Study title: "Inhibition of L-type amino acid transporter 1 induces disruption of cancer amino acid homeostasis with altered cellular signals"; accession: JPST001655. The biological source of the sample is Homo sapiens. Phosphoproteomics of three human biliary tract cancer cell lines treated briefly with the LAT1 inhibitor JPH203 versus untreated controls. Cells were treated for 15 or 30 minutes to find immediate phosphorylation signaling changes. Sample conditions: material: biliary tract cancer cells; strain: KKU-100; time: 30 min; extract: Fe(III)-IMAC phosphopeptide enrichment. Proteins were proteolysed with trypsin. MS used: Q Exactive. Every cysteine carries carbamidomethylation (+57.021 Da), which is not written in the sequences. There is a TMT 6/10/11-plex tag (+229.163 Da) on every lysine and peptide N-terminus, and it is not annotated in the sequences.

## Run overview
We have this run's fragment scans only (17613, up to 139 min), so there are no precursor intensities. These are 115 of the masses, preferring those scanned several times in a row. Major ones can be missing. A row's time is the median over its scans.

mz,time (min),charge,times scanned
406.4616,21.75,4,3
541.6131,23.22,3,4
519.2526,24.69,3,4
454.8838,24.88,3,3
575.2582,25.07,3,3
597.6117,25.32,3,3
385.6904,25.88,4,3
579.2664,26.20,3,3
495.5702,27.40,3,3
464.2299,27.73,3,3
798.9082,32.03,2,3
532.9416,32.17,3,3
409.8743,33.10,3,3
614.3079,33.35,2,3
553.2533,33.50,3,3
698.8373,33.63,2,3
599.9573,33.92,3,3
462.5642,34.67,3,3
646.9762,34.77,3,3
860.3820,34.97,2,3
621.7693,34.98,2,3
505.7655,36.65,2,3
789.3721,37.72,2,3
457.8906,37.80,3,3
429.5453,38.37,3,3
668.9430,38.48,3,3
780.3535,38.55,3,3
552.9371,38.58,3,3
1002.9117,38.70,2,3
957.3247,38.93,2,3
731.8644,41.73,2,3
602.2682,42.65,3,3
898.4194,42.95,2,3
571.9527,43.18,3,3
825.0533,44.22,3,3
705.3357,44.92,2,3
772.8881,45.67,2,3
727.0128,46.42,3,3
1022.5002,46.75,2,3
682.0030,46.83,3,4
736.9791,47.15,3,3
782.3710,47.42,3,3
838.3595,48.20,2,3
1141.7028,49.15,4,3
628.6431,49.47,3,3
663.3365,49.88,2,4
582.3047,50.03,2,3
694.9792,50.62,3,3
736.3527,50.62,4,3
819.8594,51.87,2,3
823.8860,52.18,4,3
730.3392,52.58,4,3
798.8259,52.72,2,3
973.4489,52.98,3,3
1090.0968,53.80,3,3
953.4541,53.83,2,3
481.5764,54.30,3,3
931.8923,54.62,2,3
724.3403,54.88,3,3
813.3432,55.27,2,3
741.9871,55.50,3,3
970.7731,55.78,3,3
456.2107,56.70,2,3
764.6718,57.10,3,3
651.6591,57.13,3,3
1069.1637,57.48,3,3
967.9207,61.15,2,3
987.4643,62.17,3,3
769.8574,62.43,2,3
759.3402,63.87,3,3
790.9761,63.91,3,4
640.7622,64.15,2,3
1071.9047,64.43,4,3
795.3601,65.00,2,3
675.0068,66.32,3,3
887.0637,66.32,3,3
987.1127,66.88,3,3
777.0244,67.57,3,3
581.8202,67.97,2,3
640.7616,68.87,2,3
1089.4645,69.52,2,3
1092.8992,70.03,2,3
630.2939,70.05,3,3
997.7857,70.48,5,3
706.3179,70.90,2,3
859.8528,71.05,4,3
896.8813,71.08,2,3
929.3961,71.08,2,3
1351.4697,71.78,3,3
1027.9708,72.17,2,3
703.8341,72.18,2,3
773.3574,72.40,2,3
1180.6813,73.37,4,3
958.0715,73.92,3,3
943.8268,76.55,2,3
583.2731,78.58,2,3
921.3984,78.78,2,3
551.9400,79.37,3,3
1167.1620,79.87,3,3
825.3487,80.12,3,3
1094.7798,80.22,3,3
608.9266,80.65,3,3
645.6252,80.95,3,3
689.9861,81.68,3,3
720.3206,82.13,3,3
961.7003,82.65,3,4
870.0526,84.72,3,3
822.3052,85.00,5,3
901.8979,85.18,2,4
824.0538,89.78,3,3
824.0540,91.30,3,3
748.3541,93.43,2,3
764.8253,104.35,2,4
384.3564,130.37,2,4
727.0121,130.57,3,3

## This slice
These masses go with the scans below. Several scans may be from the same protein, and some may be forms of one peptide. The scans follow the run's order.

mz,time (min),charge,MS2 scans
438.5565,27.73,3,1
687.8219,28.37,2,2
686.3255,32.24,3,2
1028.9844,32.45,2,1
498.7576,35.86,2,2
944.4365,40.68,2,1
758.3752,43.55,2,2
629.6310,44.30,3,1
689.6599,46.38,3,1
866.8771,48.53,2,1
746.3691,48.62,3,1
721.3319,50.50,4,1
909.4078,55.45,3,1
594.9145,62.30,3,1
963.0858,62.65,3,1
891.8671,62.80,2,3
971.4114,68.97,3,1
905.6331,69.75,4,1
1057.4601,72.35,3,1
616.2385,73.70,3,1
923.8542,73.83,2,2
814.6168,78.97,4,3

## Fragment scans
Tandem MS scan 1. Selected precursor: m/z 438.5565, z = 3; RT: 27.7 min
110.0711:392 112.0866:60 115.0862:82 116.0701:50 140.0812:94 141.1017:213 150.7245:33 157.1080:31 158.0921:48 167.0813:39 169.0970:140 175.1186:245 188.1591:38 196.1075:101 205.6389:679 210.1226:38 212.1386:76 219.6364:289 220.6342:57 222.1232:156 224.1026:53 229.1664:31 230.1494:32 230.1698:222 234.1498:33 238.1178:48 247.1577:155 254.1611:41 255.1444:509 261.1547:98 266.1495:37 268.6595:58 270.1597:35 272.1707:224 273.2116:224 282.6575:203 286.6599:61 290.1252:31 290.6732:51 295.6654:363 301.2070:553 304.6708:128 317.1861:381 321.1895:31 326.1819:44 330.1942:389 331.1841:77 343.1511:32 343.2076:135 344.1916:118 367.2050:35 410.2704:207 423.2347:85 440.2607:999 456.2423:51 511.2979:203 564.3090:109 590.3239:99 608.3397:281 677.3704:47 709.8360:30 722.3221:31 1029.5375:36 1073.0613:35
Ions assigned:
mz,ion
110.07,imm H
112.09,imm R-NH3
141.10,int. PA-CO
157.11,y_1-H2O
158.09,y_1-NH3
169.10,int. PA
175.12,y_1
219.64,b_2 2+
220.63,y_4 2+
230.17,intact tag
254.16,y_2-H2O
255.14,y_2-NH3
261.15,b_3-H2O 2+
266.15,int. PAP
270.16,b_3 2+
272.17,y_2
273.21,a_1
301.21,b_1
304.67,b_4-H3PO4 2+
326.18,y_3-NH3
343.21,y_3
410.27,a_2
423.23,y_4-NH3
440.26,y_4
511.30,y_5
677.37,y_7-H3PO4
Interpretation: AHTS(+79.97)PAPAPR
Reliability: 80%
Runners-up: AHT(+79.97)SPAPAPR (confidence 20%)

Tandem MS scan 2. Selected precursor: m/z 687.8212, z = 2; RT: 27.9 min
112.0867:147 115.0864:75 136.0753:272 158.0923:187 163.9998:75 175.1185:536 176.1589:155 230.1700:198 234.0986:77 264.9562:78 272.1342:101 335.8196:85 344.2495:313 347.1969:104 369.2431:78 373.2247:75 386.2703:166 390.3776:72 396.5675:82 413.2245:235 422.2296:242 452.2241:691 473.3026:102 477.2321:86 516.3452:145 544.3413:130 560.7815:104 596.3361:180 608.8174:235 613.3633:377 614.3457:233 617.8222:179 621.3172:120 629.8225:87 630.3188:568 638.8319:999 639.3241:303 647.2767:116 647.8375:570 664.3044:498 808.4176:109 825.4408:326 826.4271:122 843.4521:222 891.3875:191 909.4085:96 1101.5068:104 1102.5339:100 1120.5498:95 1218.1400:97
Ions assigned:
mz,ion
112.09,imm R-NH3
136.08,imm Y
158.09,y_1-NH3
175.12,y_1
230.17,intact tag
272.13,y_2-NH3
386.27,b_1
413.22,b_6-H3PO4 2+
452.22,y_3
473.30,b_2
516.35,a_3
544.34,b_3
613.36,b_4-H3PO4
638.83,parent-H3PO4 2+
647.28,y_5-NH3
664.30,y_5
825.44,b_6-H3PO4
891.39,y_8-H3PO4
Interpretation: RSAS(+79.97)PDYNR
Reliability: 99%
Runners-up: none in contention

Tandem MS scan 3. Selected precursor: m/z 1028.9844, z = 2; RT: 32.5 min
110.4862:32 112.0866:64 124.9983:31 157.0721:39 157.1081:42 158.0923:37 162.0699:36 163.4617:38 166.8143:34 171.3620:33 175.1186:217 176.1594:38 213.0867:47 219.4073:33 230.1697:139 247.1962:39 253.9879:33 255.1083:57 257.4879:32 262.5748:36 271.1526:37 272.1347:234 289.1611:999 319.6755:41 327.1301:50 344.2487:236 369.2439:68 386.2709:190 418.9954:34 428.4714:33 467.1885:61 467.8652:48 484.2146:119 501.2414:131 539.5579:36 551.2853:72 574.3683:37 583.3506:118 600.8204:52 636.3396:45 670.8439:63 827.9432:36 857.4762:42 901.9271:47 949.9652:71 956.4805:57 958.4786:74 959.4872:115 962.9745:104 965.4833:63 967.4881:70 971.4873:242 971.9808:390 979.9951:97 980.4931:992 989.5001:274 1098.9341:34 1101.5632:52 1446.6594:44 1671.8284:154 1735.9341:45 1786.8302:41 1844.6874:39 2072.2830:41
Ions assigned:
mz,ion
112.09,imm R-NH3
157.11,y_1-H2O
158.09,y_1-NH3
175.12,y_1
230.17,intact tag
271.15,y_2-H2O
272.13,y_2-NH3
289.16,y_2
327.13,int. PDN
386.27,b_1
484.21,y_4-NH3
501.24,y_4
551.29,b_9-NH3 2+
583.35,b_3-H2O
600.82,b_10-NH3 2+
636.34,b_11-NH3 2+
980.00,parent-H3PO4 2+
1101.56,b_9-NH3
Interpretation: RQSSGSATNVAST(+79.97)PDNR
Reliability: 35%
Runners-up: RQS(+79.97)SGSATNVASTPDNR (confidence 25%); RQSSGSATNVAS(+79.97)TPDNR (confidence 10%); RQSSGS(+79.97)ATNVASTPDNR (confidence 10%)

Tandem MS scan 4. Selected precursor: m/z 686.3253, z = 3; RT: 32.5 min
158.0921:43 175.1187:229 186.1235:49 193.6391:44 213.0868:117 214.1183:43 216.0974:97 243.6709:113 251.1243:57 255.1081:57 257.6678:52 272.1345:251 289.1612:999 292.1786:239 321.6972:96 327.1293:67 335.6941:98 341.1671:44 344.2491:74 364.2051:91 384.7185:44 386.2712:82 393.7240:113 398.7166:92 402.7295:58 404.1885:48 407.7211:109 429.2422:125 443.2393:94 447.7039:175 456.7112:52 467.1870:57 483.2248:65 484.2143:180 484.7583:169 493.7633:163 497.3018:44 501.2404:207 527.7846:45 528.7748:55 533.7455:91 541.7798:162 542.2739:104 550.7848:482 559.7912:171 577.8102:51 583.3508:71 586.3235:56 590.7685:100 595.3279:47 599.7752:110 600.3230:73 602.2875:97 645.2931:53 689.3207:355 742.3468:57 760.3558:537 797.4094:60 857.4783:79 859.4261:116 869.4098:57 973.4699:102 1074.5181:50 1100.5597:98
Ions assigned:
mz,ion
158.09,y_1-NH3
175.12,y_1
186.12,int. NV-CO
193.64,b_1 2+
213.09,int. PD
214.12,int. NV
216.10,int. TN
251.12,y_4 2+
257.67,b_2 2+
272.13,y_2-NH3
289.16,y_2
292.18,b_3-H3PO4 2+
327.13,int. PDN
335.69,b_4-H3PO4 2+
341.17,b_3 2+
364.21,b_5-H3PO4 2+
386.27,b_1
404.19,y_3
407.72,b_6-H3PO4 2+
443.24,b_7-H3PO4 2+
447.70,b_6-H2O 2+
456.71,b_6 2+
484.21,y_4-NH3
493.76,b_8-H3PO4 2+
497.30,b_2-NH3
501.24,y_4
533.75,b_8-H2O 2+
550.78,b_9-H3PO4 2+
583.35,b_3-H3PO4
590.77,b_9-H2O 2+
599.78,b_9 2+
600.32,b_10-H3PO4 2+
602.29,y_5
689.32,y_6
742.35,y_7-H2O
760.36,y_7
859.43,y_8
973.47,y_9
1074.52,y_10
1100.56,b_9-H3PO4
Interpretation: RQS(+79.97)SGSATNVASTPDNR
Reliability: 98%
Runners-up: none in contention

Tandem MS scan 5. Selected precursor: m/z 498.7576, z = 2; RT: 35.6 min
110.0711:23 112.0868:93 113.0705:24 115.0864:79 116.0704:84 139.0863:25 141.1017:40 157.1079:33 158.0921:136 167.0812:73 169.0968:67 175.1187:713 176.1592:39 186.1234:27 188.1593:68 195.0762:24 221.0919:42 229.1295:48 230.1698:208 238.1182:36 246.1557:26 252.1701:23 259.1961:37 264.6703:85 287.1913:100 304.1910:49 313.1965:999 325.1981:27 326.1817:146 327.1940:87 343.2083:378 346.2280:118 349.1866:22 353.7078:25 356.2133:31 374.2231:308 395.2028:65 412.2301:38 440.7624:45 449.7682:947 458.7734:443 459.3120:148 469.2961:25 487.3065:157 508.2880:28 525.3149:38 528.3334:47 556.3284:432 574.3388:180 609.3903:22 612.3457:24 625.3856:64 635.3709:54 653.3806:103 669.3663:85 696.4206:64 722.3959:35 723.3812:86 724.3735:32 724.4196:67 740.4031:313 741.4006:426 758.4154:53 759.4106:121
Ions assigned:
mz,ion
112.09,imm R-NH3
141.10,int. PA-CO
157.11,y_1-H2O
158.09,y_1-NH3
169.10,int. PA
175.12,y_1
229.13,y_2-NH3
230.17,intact tag
246.16,y_2
259.20,a_1
287.19,b_1
325.20,y_3-H2O
326.18,y_3-NH3
343.21,y_3
346.23,a_2
356.21,b_2-H2O
374.22,b_2
412.23,y_4-H3PO4
449.77,parent-H3PO4 2+
459.31,a_3
469.30,b_3-H2O
487.31,b_3
525.31,y_5-H3PO4
556.33,b_4-H3PO4
612.35,y_6-H3PO4
653.38,b_5-H3PO4
724.42,b_6-H3PO4
Interpretation: GSLS(+79.97)PAR
Reliability: 99%
Runners-up: none in contention

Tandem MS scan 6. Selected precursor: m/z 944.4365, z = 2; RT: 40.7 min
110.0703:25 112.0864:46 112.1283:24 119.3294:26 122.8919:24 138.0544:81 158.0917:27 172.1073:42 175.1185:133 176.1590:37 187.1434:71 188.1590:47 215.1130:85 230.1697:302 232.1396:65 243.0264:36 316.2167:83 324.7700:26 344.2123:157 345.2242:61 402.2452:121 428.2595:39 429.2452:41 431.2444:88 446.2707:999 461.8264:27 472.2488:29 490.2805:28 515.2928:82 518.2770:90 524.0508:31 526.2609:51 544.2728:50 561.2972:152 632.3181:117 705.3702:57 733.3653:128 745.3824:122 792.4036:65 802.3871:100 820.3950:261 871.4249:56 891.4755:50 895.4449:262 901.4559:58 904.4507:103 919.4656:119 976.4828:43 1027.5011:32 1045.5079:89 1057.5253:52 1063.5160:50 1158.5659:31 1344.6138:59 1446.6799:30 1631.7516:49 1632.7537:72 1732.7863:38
Ions assigned:
mz,ion
112.09,imm R-NH3
158.09,y_1-NH3
175.12,y_1
215.11,y_2-NH3
230.17,intact tag
232.14,y_2
316.22,a_1
344.21,b_1
345.22,y_3
428.26,y_4-H2O
429.25,y_4-NH3
431.24,b_2
446.27,y_4
490.28,a_3
518.28,b_3
544.27,y_5-NH3
561.30,y_5
632.32,b_4
705.37,a_5
733.37,b_5
792.40,a_6
802.39,b_6-H2O
820.40,b_6
871.42,y_9-H3PO4
891.48,a_7
895.44,parent-H3PO4 2+
901.46,b_7-H2O
919.47,b_7
976.48,b_8
1045.51,b_9-H2O
1057.53,y_11-H3PO4
1063.52,b_9
1158.57,y_12-H3PO4
1344.61,b_12-H3PO4
1446.68,y_15-H3PO4
Interpretation: NSSNTSVGSPS(+79.97)N(+0.98)TIGR
Reliability: 90%
Runners-up: none in contention

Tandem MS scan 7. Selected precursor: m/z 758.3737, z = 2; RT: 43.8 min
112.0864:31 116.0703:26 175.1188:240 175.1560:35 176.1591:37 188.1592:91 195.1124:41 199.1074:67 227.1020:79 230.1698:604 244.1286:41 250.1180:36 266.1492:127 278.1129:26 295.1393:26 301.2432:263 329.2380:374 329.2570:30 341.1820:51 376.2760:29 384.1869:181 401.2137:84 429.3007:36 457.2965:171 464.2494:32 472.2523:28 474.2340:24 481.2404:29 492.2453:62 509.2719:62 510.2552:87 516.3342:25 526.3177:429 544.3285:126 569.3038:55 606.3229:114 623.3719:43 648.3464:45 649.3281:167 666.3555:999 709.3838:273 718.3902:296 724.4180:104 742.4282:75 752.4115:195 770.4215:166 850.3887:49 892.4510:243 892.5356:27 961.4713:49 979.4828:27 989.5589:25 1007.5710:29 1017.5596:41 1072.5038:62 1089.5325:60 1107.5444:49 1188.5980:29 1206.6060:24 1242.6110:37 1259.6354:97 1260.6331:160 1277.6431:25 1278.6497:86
Ions assigned:
mz,ion
112.09,imm R-NH3
175.12,y_1
195.11,int. PP
199.11,int. PE-CO
227.10,int. PE
230.17,intact tag
266.15,int. PPA
301.24,a_1
329.24,b_1
384.19,y_3-NH3
401.21,y_3
429.30,a_2
457.30,b_2
472.25,y_4
481.24,y_9-H3PO4 2+
492.25,int. PEPPA
526.32,b_3-H3PO4
569.30,y_5
623.37,b_4-H3PO4
648.35,y_6-H2O
649.33,y_6-NH3
666.36,y_6
709.38,parent-H3PO4 2+
752.41,b_5-H3PO4
850.39,b_5
892.45,y_8
961.47,y_9-H3PO4
1017.56,b_8-H3PO4
1089.53,y_10-H3PO4
Interpretation: VQS(+79.97)PEPPAPER
Reliability: 99%
Runners-up: none in contention

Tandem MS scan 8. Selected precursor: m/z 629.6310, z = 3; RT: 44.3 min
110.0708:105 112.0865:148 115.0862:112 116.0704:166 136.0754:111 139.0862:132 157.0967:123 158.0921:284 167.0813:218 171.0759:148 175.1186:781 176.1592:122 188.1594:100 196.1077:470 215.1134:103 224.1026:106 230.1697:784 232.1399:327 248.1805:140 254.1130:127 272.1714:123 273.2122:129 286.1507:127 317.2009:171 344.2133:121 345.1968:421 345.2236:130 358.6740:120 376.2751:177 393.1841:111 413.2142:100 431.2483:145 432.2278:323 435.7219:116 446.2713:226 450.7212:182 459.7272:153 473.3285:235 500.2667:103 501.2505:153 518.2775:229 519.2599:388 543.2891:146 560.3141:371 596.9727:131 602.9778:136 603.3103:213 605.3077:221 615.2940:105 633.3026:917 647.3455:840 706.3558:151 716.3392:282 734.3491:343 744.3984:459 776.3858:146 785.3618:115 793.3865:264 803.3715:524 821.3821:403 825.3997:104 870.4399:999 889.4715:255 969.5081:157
Against scan 6, the neutral mass is about 0.99 Da lighter. The peaks in common include that scan's b_1, b_2, b_3, y_1, y_2, y_3 and y_4. Moved by the same mass: that scan's y_5 to 560.31.
Ions assigned:
mz,ion
112.09,imm R-NH3
157.10,int. VG
158.09,y_1-NH3
175.12,y_1
215.11,y_2-NH3
230.17,intact tag
232.14,y_2
344.21,b_1
345.22,y_3
431.25,b_2
435.72,y_9-H3PO4 2+
446.27,y_4
500.27,b_3-H2O
501.25,b_3-NH3
518.28,b_3
543.29,y_5-NH3
560.31,y_5
596.97,parent-H3PO4 3+
615.29,b_4-NH3
647.35,y_6
716.34,b_5-NH3
744.40,y_7
803.37,b_6-NH3
870.44,y_9-H3PO4
969.51,y_10-H3PO4
Interpretation: NSSNTSVGS(+79.97)PSNTIGR
Reliability: 99%
Runners-up: none in contention

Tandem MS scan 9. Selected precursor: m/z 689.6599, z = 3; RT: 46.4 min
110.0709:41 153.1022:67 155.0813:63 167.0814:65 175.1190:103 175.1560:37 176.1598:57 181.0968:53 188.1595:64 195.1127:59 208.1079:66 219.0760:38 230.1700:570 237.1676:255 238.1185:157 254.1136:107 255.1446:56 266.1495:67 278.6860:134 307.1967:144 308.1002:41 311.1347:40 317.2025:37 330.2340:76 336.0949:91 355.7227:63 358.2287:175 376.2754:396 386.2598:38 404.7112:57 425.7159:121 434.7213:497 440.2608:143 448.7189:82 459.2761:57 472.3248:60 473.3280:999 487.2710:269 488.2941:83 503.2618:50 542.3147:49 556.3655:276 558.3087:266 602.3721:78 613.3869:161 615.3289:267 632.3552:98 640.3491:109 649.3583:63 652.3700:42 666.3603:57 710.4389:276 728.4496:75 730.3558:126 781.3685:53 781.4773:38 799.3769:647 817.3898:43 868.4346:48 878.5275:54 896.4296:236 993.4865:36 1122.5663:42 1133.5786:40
Ions assigned:
mz,ion
155.08,int. PG
195.11,int. PP
230.17,intact tag
237.17,y_2 2+
266.15,int. PPA
278.69,y_3-H3PO4 2+
307.20,y_4-H3PO4 2+
330.23,a_1
336.09,int. PGT(+79.97)
355.72,y_5-H3PO4 2+
358.23,b_1
376.28,y_1
404.71,y_5 2+
459.28,a_2
473.33,y_2
487.27,b_2
488.29,y_8-H3PO4 2+
556.37,y_3-H3PO4
558.31,b_3
613.39,y_4-H3PO4
615.33,b_4
710.44,y_5-H3PO4
730.36,b_5
781.48,y_6-H3PO4
799.38,b_6-H3PO4
878.53,y_7-H3PO4
896.43,b_7-H3PO4
993.49,b_8-H3PO4
Interpretation: QEAGDS(+79.97)PPPAPGT(+79.97)PK
Reliability: 99%
Runners-up: none in contention

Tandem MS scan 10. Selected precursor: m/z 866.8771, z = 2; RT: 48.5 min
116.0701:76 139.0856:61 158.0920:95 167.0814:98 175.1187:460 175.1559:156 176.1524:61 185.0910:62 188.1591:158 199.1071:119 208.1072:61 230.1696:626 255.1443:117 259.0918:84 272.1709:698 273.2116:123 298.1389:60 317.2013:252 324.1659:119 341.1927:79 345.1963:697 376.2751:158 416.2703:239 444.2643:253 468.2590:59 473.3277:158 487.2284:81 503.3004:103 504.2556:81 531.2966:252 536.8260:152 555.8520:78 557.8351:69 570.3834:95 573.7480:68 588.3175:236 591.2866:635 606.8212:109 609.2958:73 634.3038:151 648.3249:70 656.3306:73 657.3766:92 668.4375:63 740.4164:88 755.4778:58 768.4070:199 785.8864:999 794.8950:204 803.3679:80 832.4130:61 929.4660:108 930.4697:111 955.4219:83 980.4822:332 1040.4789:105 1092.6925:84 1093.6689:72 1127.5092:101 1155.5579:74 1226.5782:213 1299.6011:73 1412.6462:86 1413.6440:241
Ions assigned:
mz,ion
158.09,y_1-NH3
175.12,y_1
230.17,intact tag
255.14,y_2-NH3
272.17,y_2
317.20,a_1
341.19,y_3-H3PO4
345.20,b_1
416.27,a_2
444.26,b_2
503.30,a_3
504.26,y_4-H3PO4
531.30,b_3
588.32,b_4
591.29,y_5-H3PO4
768.41,b_6-CH4SO
803.37,y_7-H3PO4
832.41,b_6
929.47,b_7
930.47,b_7 isotope
980.48,b_8-CH4SO
Interpretation: DVSGPM(+15.99)PDSYS(+79.97)PR
Reliability: 99%
Runners-up: none in contention

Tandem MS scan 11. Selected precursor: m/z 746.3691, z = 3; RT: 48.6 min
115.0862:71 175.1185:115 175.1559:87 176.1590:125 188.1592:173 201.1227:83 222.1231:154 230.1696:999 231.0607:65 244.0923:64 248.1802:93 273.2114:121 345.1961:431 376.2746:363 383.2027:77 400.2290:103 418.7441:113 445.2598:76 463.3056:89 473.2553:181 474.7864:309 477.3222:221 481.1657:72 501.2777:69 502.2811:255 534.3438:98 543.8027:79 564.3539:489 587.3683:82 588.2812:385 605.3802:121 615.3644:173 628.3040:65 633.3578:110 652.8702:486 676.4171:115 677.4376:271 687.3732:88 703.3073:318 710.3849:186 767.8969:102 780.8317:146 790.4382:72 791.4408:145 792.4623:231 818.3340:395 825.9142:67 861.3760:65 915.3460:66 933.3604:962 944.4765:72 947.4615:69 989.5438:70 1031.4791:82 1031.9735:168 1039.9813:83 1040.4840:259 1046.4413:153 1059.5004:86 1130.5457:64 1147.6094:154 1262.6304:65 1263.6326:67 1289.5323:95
Ions assigned:
mz,ion
201.12,int. IS
230.17,intact tag
231.06,int. DD
244.09,int. QD
345.20,b_1
376.27,y_1
445.26,a_2
473.26,b_2
474.79,y_6 2+
477.32,y_2
564.35,y_3
588.28,b_3
652.87,y_9 2+
677.44,y_4
703.31,b_4
710.38,y_10 2+
767.90,y_11 2+
780.83,b_11 2+
792.46,y_5
818.33,b_5
915.35,b_6-H2O
933.36,b_6
1046.44,b_7
1289.53,b_9
Interpretation: DQDDDDIQDRDISTK
Reliability: 99%
Runners-up: none in contention

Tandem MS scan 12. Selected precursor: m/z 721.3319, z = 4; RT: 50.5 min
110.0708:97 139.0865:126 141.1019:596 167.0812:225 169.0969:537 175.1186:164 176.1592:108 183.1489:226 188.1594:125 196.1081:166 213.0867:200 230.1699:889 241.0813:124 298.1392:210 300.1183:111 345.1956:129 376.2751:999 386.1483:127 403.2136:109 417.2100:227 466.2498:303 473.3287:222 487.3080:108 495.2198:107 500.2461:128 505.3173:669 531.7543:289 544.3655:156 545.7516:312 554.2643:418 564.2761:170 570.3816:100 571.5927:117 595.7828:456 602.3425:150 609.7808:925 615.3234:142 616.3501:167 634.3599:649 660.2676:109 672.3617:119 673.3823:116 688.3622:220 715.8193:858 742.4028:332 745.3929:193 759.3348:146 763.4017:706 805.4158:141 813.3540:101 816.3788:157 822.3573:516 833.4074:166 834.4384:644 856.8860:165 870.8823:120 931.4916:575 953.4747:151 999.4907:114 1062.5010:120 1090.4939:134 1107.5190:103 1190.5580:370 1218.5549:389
Ions assigned:
mz,ion
141.10,int. PA-CO
169.10,int. PA
213.09,int. PD
230.17,intact tag
298.14,int. PAE
300.12,int. PDS
376.28,y_1
386.15,int. PCQ
417.21,b_5 2+
466.25,y_6 2+
487.31,y_2-H2O
505.32,y_2
545.75,b_7 2+
602.34,b_3
609.78,b_8 2+
616.35,y_3-H2O
634.36,y_3
673.38,b_4
715.82,b_10 2+
745.39,y_4-H2O
759.33,b_11 2+
763.40,y_4
805.42,a_5
816.38,b_5-NH3
822.36,b_13-H3PO4 2+
833.41,b_5
834.44,y_5
870.88,b_14-H3PO4 2+
931.49,y_6
1062.50,a_7
1090.49,b_7
1190.56,a_8
1218.55,b_8
Interpretation: RSEACPCQPDSGS(+79.97)PLPAEEEK
Reliability: 98%
Runners-up: none in contention

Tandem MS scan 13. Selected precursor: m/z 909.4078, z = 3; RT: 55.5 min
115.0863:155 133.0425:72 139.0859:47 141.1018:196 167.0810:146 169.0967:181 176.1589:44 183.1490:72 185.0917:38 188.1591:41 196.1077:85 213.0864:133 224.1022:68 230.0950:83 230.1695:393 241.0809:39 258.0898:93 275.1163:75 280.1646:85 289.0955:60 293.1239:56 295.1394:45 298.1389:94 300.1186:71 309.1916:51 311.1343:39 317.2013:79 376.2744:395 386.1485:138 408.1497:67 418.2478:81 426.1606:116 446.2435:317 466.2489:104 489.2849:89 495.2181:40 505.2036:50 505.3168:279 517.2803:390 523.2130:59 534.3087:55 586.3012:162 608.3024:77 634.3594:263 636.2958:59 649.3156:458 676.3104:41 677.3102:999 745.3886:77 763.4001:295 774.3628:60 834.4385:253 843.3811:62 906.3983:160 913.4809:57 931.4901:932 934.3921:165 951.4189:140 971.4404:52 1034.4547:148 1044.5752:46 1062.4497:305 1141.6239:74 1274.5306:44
Relative to scan 12, the neutral mass is about 156.10 Da lighter. The peaks in common include scan 12's y_1, y_2, y_3, y_4, y_5, y_6 and y_6 2+. Moved by the same mass: that scan's b_3 to 446.24 (b_2 here), b_4 to 517.28 (b_3 here), b_5 to 677.31 (b_4 here), b_7 to 934.39 (b_6 here), b_8 to 1062.45 (b_7 here).
Ions assigned:
mz,ion
133.04,imm C(cam)
141.10,int. PA-CO
169.10,int. PA
185.09,int. PD-CO
213.09,int. PD
230.10,int. CP-CO
230.17,intact tag
258.09,int. CP
289.10,int. CQ
298.14,int. PAE
300.12,int. PDS
317.20,b_1
376.27,y_1
386.15,int. PCQ
418.25,a_2
446.24,b_2
466.25,y_6 2+
489.28,a_3
505.32,y_2
517.28,b_3
634.36,y_3
649.32,a_4
677.31,b_4
745.39,y_4-H2O
763.40,y_4
774.36,b_5
834.44,y_5
906.40,a_6
913.48,y_6-H2O
931.49,y_6
934.39,b_6
1034.45,a_7
1044.58,y_7
1062.45,b_7
1141.62,y_8
1274.53,b_9
Interpretation: SEACPCQPDSGS(+79.97)PLPAEEEK
Reliability: 80%
Runners-up: SEACPCQPDS(+79.97)GSPLPAEEEK (confidence 20%)

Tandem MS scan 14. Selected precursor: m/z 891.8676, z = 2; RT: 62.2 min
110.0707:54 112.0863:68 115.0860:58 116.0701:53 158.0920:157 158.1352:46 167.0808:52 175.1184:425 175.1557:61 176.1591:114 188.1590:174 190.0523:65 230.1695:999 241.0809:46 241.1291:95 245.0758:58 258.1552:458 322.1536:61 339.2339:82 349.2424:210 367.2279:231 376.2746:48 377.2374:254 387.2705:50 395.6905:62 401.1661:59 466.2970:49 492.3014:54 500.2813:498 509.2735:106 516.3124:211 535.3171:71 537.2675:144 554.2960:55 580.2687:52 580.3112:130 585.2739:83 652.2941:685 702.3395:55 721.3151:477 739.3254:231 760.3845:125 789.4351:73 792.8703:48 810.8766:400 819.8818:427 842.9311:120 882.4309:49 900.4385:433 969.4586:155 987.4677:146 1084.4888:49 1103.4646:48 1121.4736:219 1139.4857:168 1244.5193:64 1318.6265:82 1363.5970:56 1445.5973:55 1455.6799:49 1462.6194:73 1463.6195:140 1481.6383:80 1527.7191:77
Ions assigned:
mz,ion
112.09,imm R-NH3
158.09,y_1-NH3
175.12,y_1
230.17,intact tag
258.16,y_2-CH4SO
322.15,y_2
349.24,a_1
377.24,b_1
401.17,int. DSPT
500.28,y_4-CH4SO
509.27,a_2
537.27,b_2
652.29,b_3
721.32,b_4-H2O
739.33,b_4
1121.47,b_8-H3PO4
1363.60,b_10-H3PO4
Interpretation: FCDSPTS(+79.97)DLEM(+15.99)R
Reliability: 55%
Runners-up: FCDSPT(+79.97)SDLEM(+15.99)R (confidence 35%); FCDS(+79.97)PTSDLEM(+15.99)R (confidence 10%)

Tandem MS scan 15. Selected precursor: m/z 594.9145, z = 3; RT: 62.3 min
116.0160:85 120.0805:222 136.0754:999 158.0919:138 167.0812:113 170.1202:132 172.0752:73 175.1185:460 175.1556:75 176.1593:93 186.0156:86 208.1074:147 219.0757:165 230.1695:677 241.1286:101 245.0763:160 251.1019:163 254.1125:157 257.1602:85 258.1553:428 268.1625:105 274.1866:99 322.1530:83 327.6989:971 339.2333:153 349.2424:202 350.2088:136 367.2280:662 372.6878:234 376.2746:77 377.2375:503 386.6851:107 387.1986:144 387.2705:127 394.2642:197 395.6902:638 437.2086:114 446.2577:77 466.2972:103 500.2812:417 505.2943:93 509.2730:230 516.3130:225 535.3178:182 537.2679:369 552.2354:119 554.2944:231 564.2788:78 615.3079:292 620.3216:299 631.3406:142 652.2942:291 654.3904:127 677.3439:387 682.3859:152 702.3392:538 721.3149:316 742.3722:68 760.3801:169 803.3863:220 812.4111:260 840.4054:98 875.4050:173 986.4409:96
Ions assigned:
mz,ion
120.08,imm F
158.09,y_1-NH3
175.12,y_1
230.17,intact tag
258.16,y_2-CH4SO
322.15,y_2
349.24,a_1
377.24,b_1
387.20,y_3-CH4SO
500.28,y_4-CH4SO
509.27,a_2
537.27,b_2
564.28,y_4
615.31,y_5-CH4SO
652.29,b_3
702.34,y_6-CH4SO
721.31,b_4-H3PO4
803.39,y_7-CH4SO
Interpretation: FCDS(+79.97)PTSDLEM(+15.99)R
Reliability: 80%
Runners-up: FCDSPTS(+79.97)DLEM(+15.99)R (confidence 15%); FCDSPT(+79.97)SDLEM(+15.99)R (confidence 5%)

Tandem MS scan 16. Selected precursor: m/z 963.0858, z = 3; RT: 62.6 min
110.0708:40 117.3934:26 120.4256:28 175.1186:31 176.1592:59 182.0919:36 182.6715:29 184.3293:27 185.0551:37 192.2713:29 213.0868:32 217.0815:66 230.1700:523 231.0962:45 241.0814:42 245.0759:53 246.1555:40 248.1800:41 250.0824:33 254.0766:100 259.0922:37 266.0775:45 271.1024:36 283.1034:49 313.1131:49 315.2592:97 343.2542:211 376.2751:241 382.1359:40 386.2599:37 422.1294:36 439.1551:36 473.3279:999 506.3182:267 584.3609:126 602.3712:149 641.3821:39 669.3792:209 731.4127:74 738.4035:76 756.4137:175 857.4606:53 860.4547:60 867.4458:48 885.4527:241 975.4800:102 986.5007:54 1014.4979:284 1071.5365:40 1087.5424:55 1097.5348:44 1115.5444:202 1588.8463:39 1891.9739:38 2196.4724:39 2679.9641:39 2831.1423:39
Ions assigned:
mz,ion
213.09,int. ET-H2O
217.08,int. SE
230.17,intact tag
231.10,int. ET
241.08,int. EE-H2O
245.08,int. ED
259.09,int. EE
315.26,a_1
343.25,b_1
376.28,y_1
473.33,y_2
506.32,b_2
584.36,y_3-H2O
602.37,y_3
641.38,a_3
669.38,b_3
731.41,y_4
738.40,b_4-H2O
756.41,b_4
857.46,a_5
860.45,y_5
867.45,b_5-H2O
885.45,b_5
975.48,y_6
986.50,a_6
1014.50,b_6
1087.54,a_7
1097.53,b_7-H2O
1115.54,b_7
Interpretation: IYYSEETSS(+79.97)DQGNEDEEEPK
Reliability: 70%
Runners-up: IYYSEETS(+79.97)SDQGNEDEEEPK (confidence 25%)

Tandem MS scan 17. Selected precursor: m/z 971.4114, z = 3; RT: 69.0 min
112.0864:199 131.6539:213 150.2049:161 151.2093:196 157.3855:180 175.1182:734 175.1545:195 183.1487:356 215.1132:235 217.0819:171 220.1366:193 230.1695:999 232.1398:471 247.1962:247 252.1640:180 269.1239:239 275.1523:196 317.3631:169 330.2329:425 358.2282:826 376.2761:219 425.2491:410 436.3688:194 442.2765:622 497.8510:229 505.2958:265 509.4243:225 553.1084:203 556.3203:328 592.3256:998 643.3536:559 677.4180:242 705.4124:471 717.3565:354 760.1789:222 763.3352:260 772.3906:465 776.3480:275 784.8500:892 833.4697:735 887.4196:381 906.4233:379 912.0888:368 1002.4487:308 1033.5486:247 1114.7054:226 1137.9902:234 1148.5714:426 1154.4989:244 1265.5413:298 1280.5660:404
Ions assigned:
mz,ion
112.09,imm R-NH3
175.12,y_1
215.11,y_2-NH3
217.08,int. ES
230.17,intact tag
232.14,y_2
330.23,a_1
358.23,b_1
425.25,y_4-NH3
442.28,y_4
505.30,b_2
556.32,y_5
592.33,b_3
643.35,y_6
677.42,a_4
705.41,b_4
717.36,b_10 2+
772.39,y_7
833.47,b_5
887.42,y_8
1002.45,y_9
1033.55,b_7
1148.57,b_8
Interpretation: QFSIQAEDERES(+79.97)T(+79.97)DDESNPLGR
Reliability: 99%
Runners-up: none in contention

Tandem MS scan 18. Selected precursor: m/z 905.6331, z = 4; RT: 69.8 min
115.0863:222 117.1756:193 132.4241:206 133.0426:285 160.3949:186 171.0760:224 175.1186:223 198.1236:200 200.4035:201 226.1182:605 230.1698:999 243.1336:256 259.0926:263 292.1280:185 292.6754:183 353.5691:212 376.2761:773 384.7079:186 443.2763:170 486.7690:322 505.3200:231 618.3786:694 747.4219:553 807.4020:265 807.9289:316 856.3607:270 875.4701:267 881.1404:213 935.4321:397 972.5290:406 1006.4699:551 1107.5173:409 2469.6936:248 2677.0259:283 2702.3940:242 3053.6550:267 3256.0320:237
Ions assigned:
mz,ion
133.04,imm C(cam)
230.17,intact tag
376.28,y_1
486.77,y_6 2+
618.38,y_3
747.42,y_4
875.47,y_5
935.43,b_6
972.53,y_6
1006.47,b_7
1107.52,b_8
Interpretation: SISCEEATCSDTS(+79.97)ES(+79.97)ILEEEPQENQK picked at isotope +1
Reliability: 20%
Runners-up: SISCEEATCS(+79.97)DTS(+79.97)ESILEEEPQENQK picked at isotope +1 (confidence 15%); SISCEEATCS(+79.97)DTSES(+79.97)ILEEEPQENQK picked at isotope +1 (confidence 15%); SISCEEATCSDT(+79.97)SES(+79.97)ILEEEPQENQK picked at isotope +1 (confidence 10%)

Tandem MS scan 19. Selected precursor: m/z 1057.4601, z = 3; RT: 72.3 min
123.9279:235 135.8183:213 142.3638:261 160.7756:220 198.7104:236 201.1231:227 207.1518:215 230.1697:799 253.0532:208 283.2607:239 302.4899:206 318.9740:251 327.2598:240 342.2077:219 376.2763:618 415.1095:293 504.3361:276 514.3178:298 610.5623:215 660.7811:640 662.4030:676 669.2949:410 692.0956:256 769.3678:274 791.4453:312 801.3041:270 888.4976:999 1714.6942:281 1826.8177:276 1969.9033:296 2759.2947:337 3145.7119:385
Ions assigned:
mz,ion
230.17,intact tag
376.28,y_1
504.34,y_2
514.32,b_3
662.40,y_4
791.45,y_5
888.50,y_6
Interpretation: GLNTS(+79.97)QESDDDILDESSS(+79.97)PEGTQK
Reliability: 20%
Runners-up: GLNT(+79.97)SQESDDDILDESSS(+79.97)PEGTQK (confidence 15%); GLNTSQES(+79.97)DDDILDESSS(+79.97)PEGTQK (confidence 10%); GLNTS(+79.97)QES(+79.97)DDDILDESSSPEGTQK (confidence 5%)

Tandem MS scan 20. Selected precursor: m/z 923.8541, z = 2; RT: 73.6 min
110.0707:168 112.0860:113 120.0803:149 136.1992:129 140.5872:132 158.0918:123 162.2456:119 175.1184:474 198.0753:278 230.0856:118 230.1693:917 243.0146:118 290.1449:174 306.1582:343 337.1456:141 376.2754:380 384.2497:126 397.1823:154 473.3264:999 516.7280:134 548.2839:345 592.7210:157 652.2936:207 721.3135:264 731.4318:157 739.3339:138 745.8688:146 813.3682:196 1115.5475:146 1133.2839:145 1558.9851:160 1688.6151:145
Ions assigned:
mz,ion
112.09,imm R-NH3
120.08,imm F
158.09,y_1-NH3
175.12,y_1
230.17,intact tag
306.16,y_2
548.28,y_4
652.29,b_3
721.31,b_4-H3PO4
Interpretation: FCDS(+79.97)PTS(+79.97)DLEMR
Reliability: 35%
Runners-up: FCDSPT(+79.97)S(+79.97)DLEMR (confidence 30%); FCDS(+79.97)PT(+79.97)SDLEMR (confidence 20%)

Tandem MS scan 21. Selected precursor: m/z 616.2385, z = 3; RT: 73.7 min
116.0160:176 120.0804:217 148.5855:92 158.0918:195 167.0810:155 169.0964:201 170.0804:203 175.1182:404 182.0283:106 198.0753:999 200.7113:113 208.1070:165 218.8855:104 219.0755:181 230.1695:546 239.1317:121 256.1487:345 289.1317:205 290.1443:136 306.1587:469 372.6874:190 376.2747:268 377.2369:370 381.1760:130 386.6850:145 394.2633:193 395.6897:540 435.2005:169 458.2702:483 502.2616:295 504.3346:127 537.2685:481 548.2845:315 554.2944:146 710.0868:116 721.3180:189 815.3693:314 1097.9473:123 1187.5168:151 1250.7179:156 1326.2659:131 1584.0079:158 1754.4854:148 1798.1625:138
Ions assigned:
mz,ion
120.08,imm F
158.09,y_1-NH3
175.12,y_1
230.17,intact tag
289.13,y_2-NH3
306.16,y_2
377.24,b_1
435.20,y_3
537.27,b_2
548.28,y_4
721.32,b_4-H3PO4
Interpretation: FCDS(+79.97)PTS(+79.97)DLEMR
Reliability: 65%
Runners-up: FCDS(+79.97)PT(+79.97)SDLEMR (confidence 30%)

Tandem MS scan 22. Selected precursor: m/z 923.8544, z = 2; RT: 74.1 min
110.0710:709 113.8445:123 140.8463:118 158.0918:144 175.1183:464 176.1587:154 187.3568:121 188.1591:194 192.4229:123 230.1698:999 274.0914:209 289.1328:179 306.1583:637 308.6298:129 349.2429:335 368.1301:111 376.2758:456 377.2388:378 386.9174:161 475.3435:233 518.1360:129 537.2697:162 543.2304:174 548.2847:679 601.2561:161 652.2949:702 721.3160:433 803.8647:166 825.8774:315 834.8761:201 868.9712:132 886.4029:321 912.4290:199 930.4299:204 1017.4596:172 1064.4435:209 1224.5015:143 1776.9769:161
Ions assigned:
mz,ion
158.09,y_1-NH3
175.12,y_1
230.17,intact tag
289.13,y_2-NH3
306.16,y_2
349.24,a_1
377.24,b_1
537.27,b_2
548.28,y_4
652.29,b_3
721.32,b_4-H3PO4
930.43,y_8-H3PO4
Interpretation: FCDS(+79.97)PTS(+79.97)DLEMR
Reliability: 55%
Runners-up: FCDS(+79.97)PT(+79.97)SDLEMR (confidence 45%)

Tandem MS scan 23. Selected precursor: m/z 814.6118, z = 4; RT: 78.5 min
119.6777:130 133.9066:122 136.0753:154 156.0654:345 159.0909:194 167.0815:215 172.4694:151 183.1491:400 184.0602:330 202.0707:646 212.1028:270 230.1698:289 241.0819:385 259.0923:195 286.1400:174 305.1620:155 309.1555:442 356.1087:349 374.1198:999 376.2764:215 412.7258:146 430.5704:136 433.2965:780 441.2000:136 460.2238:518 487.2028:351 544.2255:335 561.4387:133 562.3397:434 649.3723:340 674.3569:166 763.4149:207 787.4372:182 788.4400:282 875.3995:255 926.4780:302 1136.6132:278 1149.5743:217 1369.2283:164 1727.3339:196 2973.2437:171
Ions assigned: nothing assigned
Interpretation: unknown

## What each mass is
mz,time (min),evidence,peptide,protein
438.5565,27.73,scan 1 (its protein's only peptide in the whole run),AHTS(+79.97)PAPAPR (site uncertain),ARAP1 (rests on one peptide)
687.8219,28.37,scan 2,RSAS(+79.97)PDYNR,TRIP12
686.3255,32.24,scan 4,RQS(+79.97)SGSATNVASTPDNR,CLASP1
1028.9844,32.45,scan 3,RQSSGSATNVAST(+79.97)PDNR (only a guess),"CLASP1, if the peptide is right"
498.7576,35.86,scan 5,GSLS(+79.97)PAR,ZNF609 (or a close relative)
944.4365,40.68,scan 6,NSSNTSVGSPS(+79.97)N(+0.98)TIGR,CLASP1
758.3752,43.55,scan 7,VQS(+79.97)PEPPAPER,SCRIB
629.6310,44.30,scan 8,NSSNTSVGS(+79.97)PSNTIGR,CLASP1
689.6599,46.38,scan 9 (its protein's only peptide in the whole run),QEAGDS(+79.97)PPPAPGT(+79.97)PK,TAF6 (rests on one peptide)
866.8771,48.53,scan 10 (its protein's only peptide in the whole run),DVSGPM(+15.99)PDSYS(+79.97)PR,VARS1 (rests on one peptide)
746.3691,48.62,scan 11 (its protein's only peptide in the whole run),DQDDDDIQDRDISTK,OSGIN2 (rests on one peptide)
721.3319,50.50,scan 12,RSEACPCQPDSGS(+79.97)PLPAEEEK,SCRIB
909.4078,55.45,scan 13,SEACPCQPDSGS(+79.97)PLPAEEEK (site uncertain),SCRIB
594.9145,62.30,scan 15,FCDS(+79.97)PTSDLEM(+15.99)R (site uncertain),ZNF609
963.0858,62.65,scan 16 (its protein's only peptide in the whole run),IYYSEETSS(+79.97)DQGNEDEEEPK (site uncertain),PLCG1 (rests on one peptide)
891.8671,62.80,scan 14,FCDSPTS(+79.97)DLEM(+15.99)R (site uncertain),ZNF609
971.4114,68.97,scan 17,QFSIQAEDERES(+79.97)T(+79.97)DDESNPLGR,TRIP12
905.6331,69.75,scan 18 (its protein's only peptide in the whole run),SISCEEATCSDTS(+79.97)ES(+79.97)ILEEEPQENQK picked at isotope +1 (only a guess),"URI1, if the peptide is right (rests on one peptide)"
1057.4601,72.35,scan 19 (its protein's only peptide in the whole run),GLNTS(+79.97)QESDDDILDESSS(+79.97)PEGTQK (only a guess),"ARHGEF16, if the peptide is right (rests on one peptide)"
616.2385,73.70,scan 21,FCDS(+79.97)PTS(+79.97)DLEMR (site uncertain),ZNF609
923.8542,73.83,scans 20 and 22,FCDS(+79.97)PTS(+79.97)DLEMR (site uncertain),ZNF609
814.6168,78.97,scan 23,no label,-

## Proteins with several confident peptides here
- Scans 2 and 17: 2 peptides of E3 ubiquitin-protein ligase TRIP12 (TRIP12, Q14669). These scans cover residues 74-82 and 1365-1386 of its 1992 residues.
- Scans 4, 6 and 8: 2 peptides of CLIP-associating protein 1 (CLASP1, Q7Z460). These scans cover residues 644-660 and 1083-1098 of its 1538 residues. Scan 3 may belong here too.
- Scans 5, 14, 15, 20, 21 and 22: 2 peptides of Zinc finger protein 609 (ZNF609, O15014). These scans cover residues 355-366 and 557-563 of its 1411 residues. 1 of the peptides could also come from a close relative.
- Scans 7, 12 and 13: 3 peptides of Protein scribble homolog (SCRIB, Q14160). These scans cover residues 492-512 and 1473-1483 of its 1655 residues.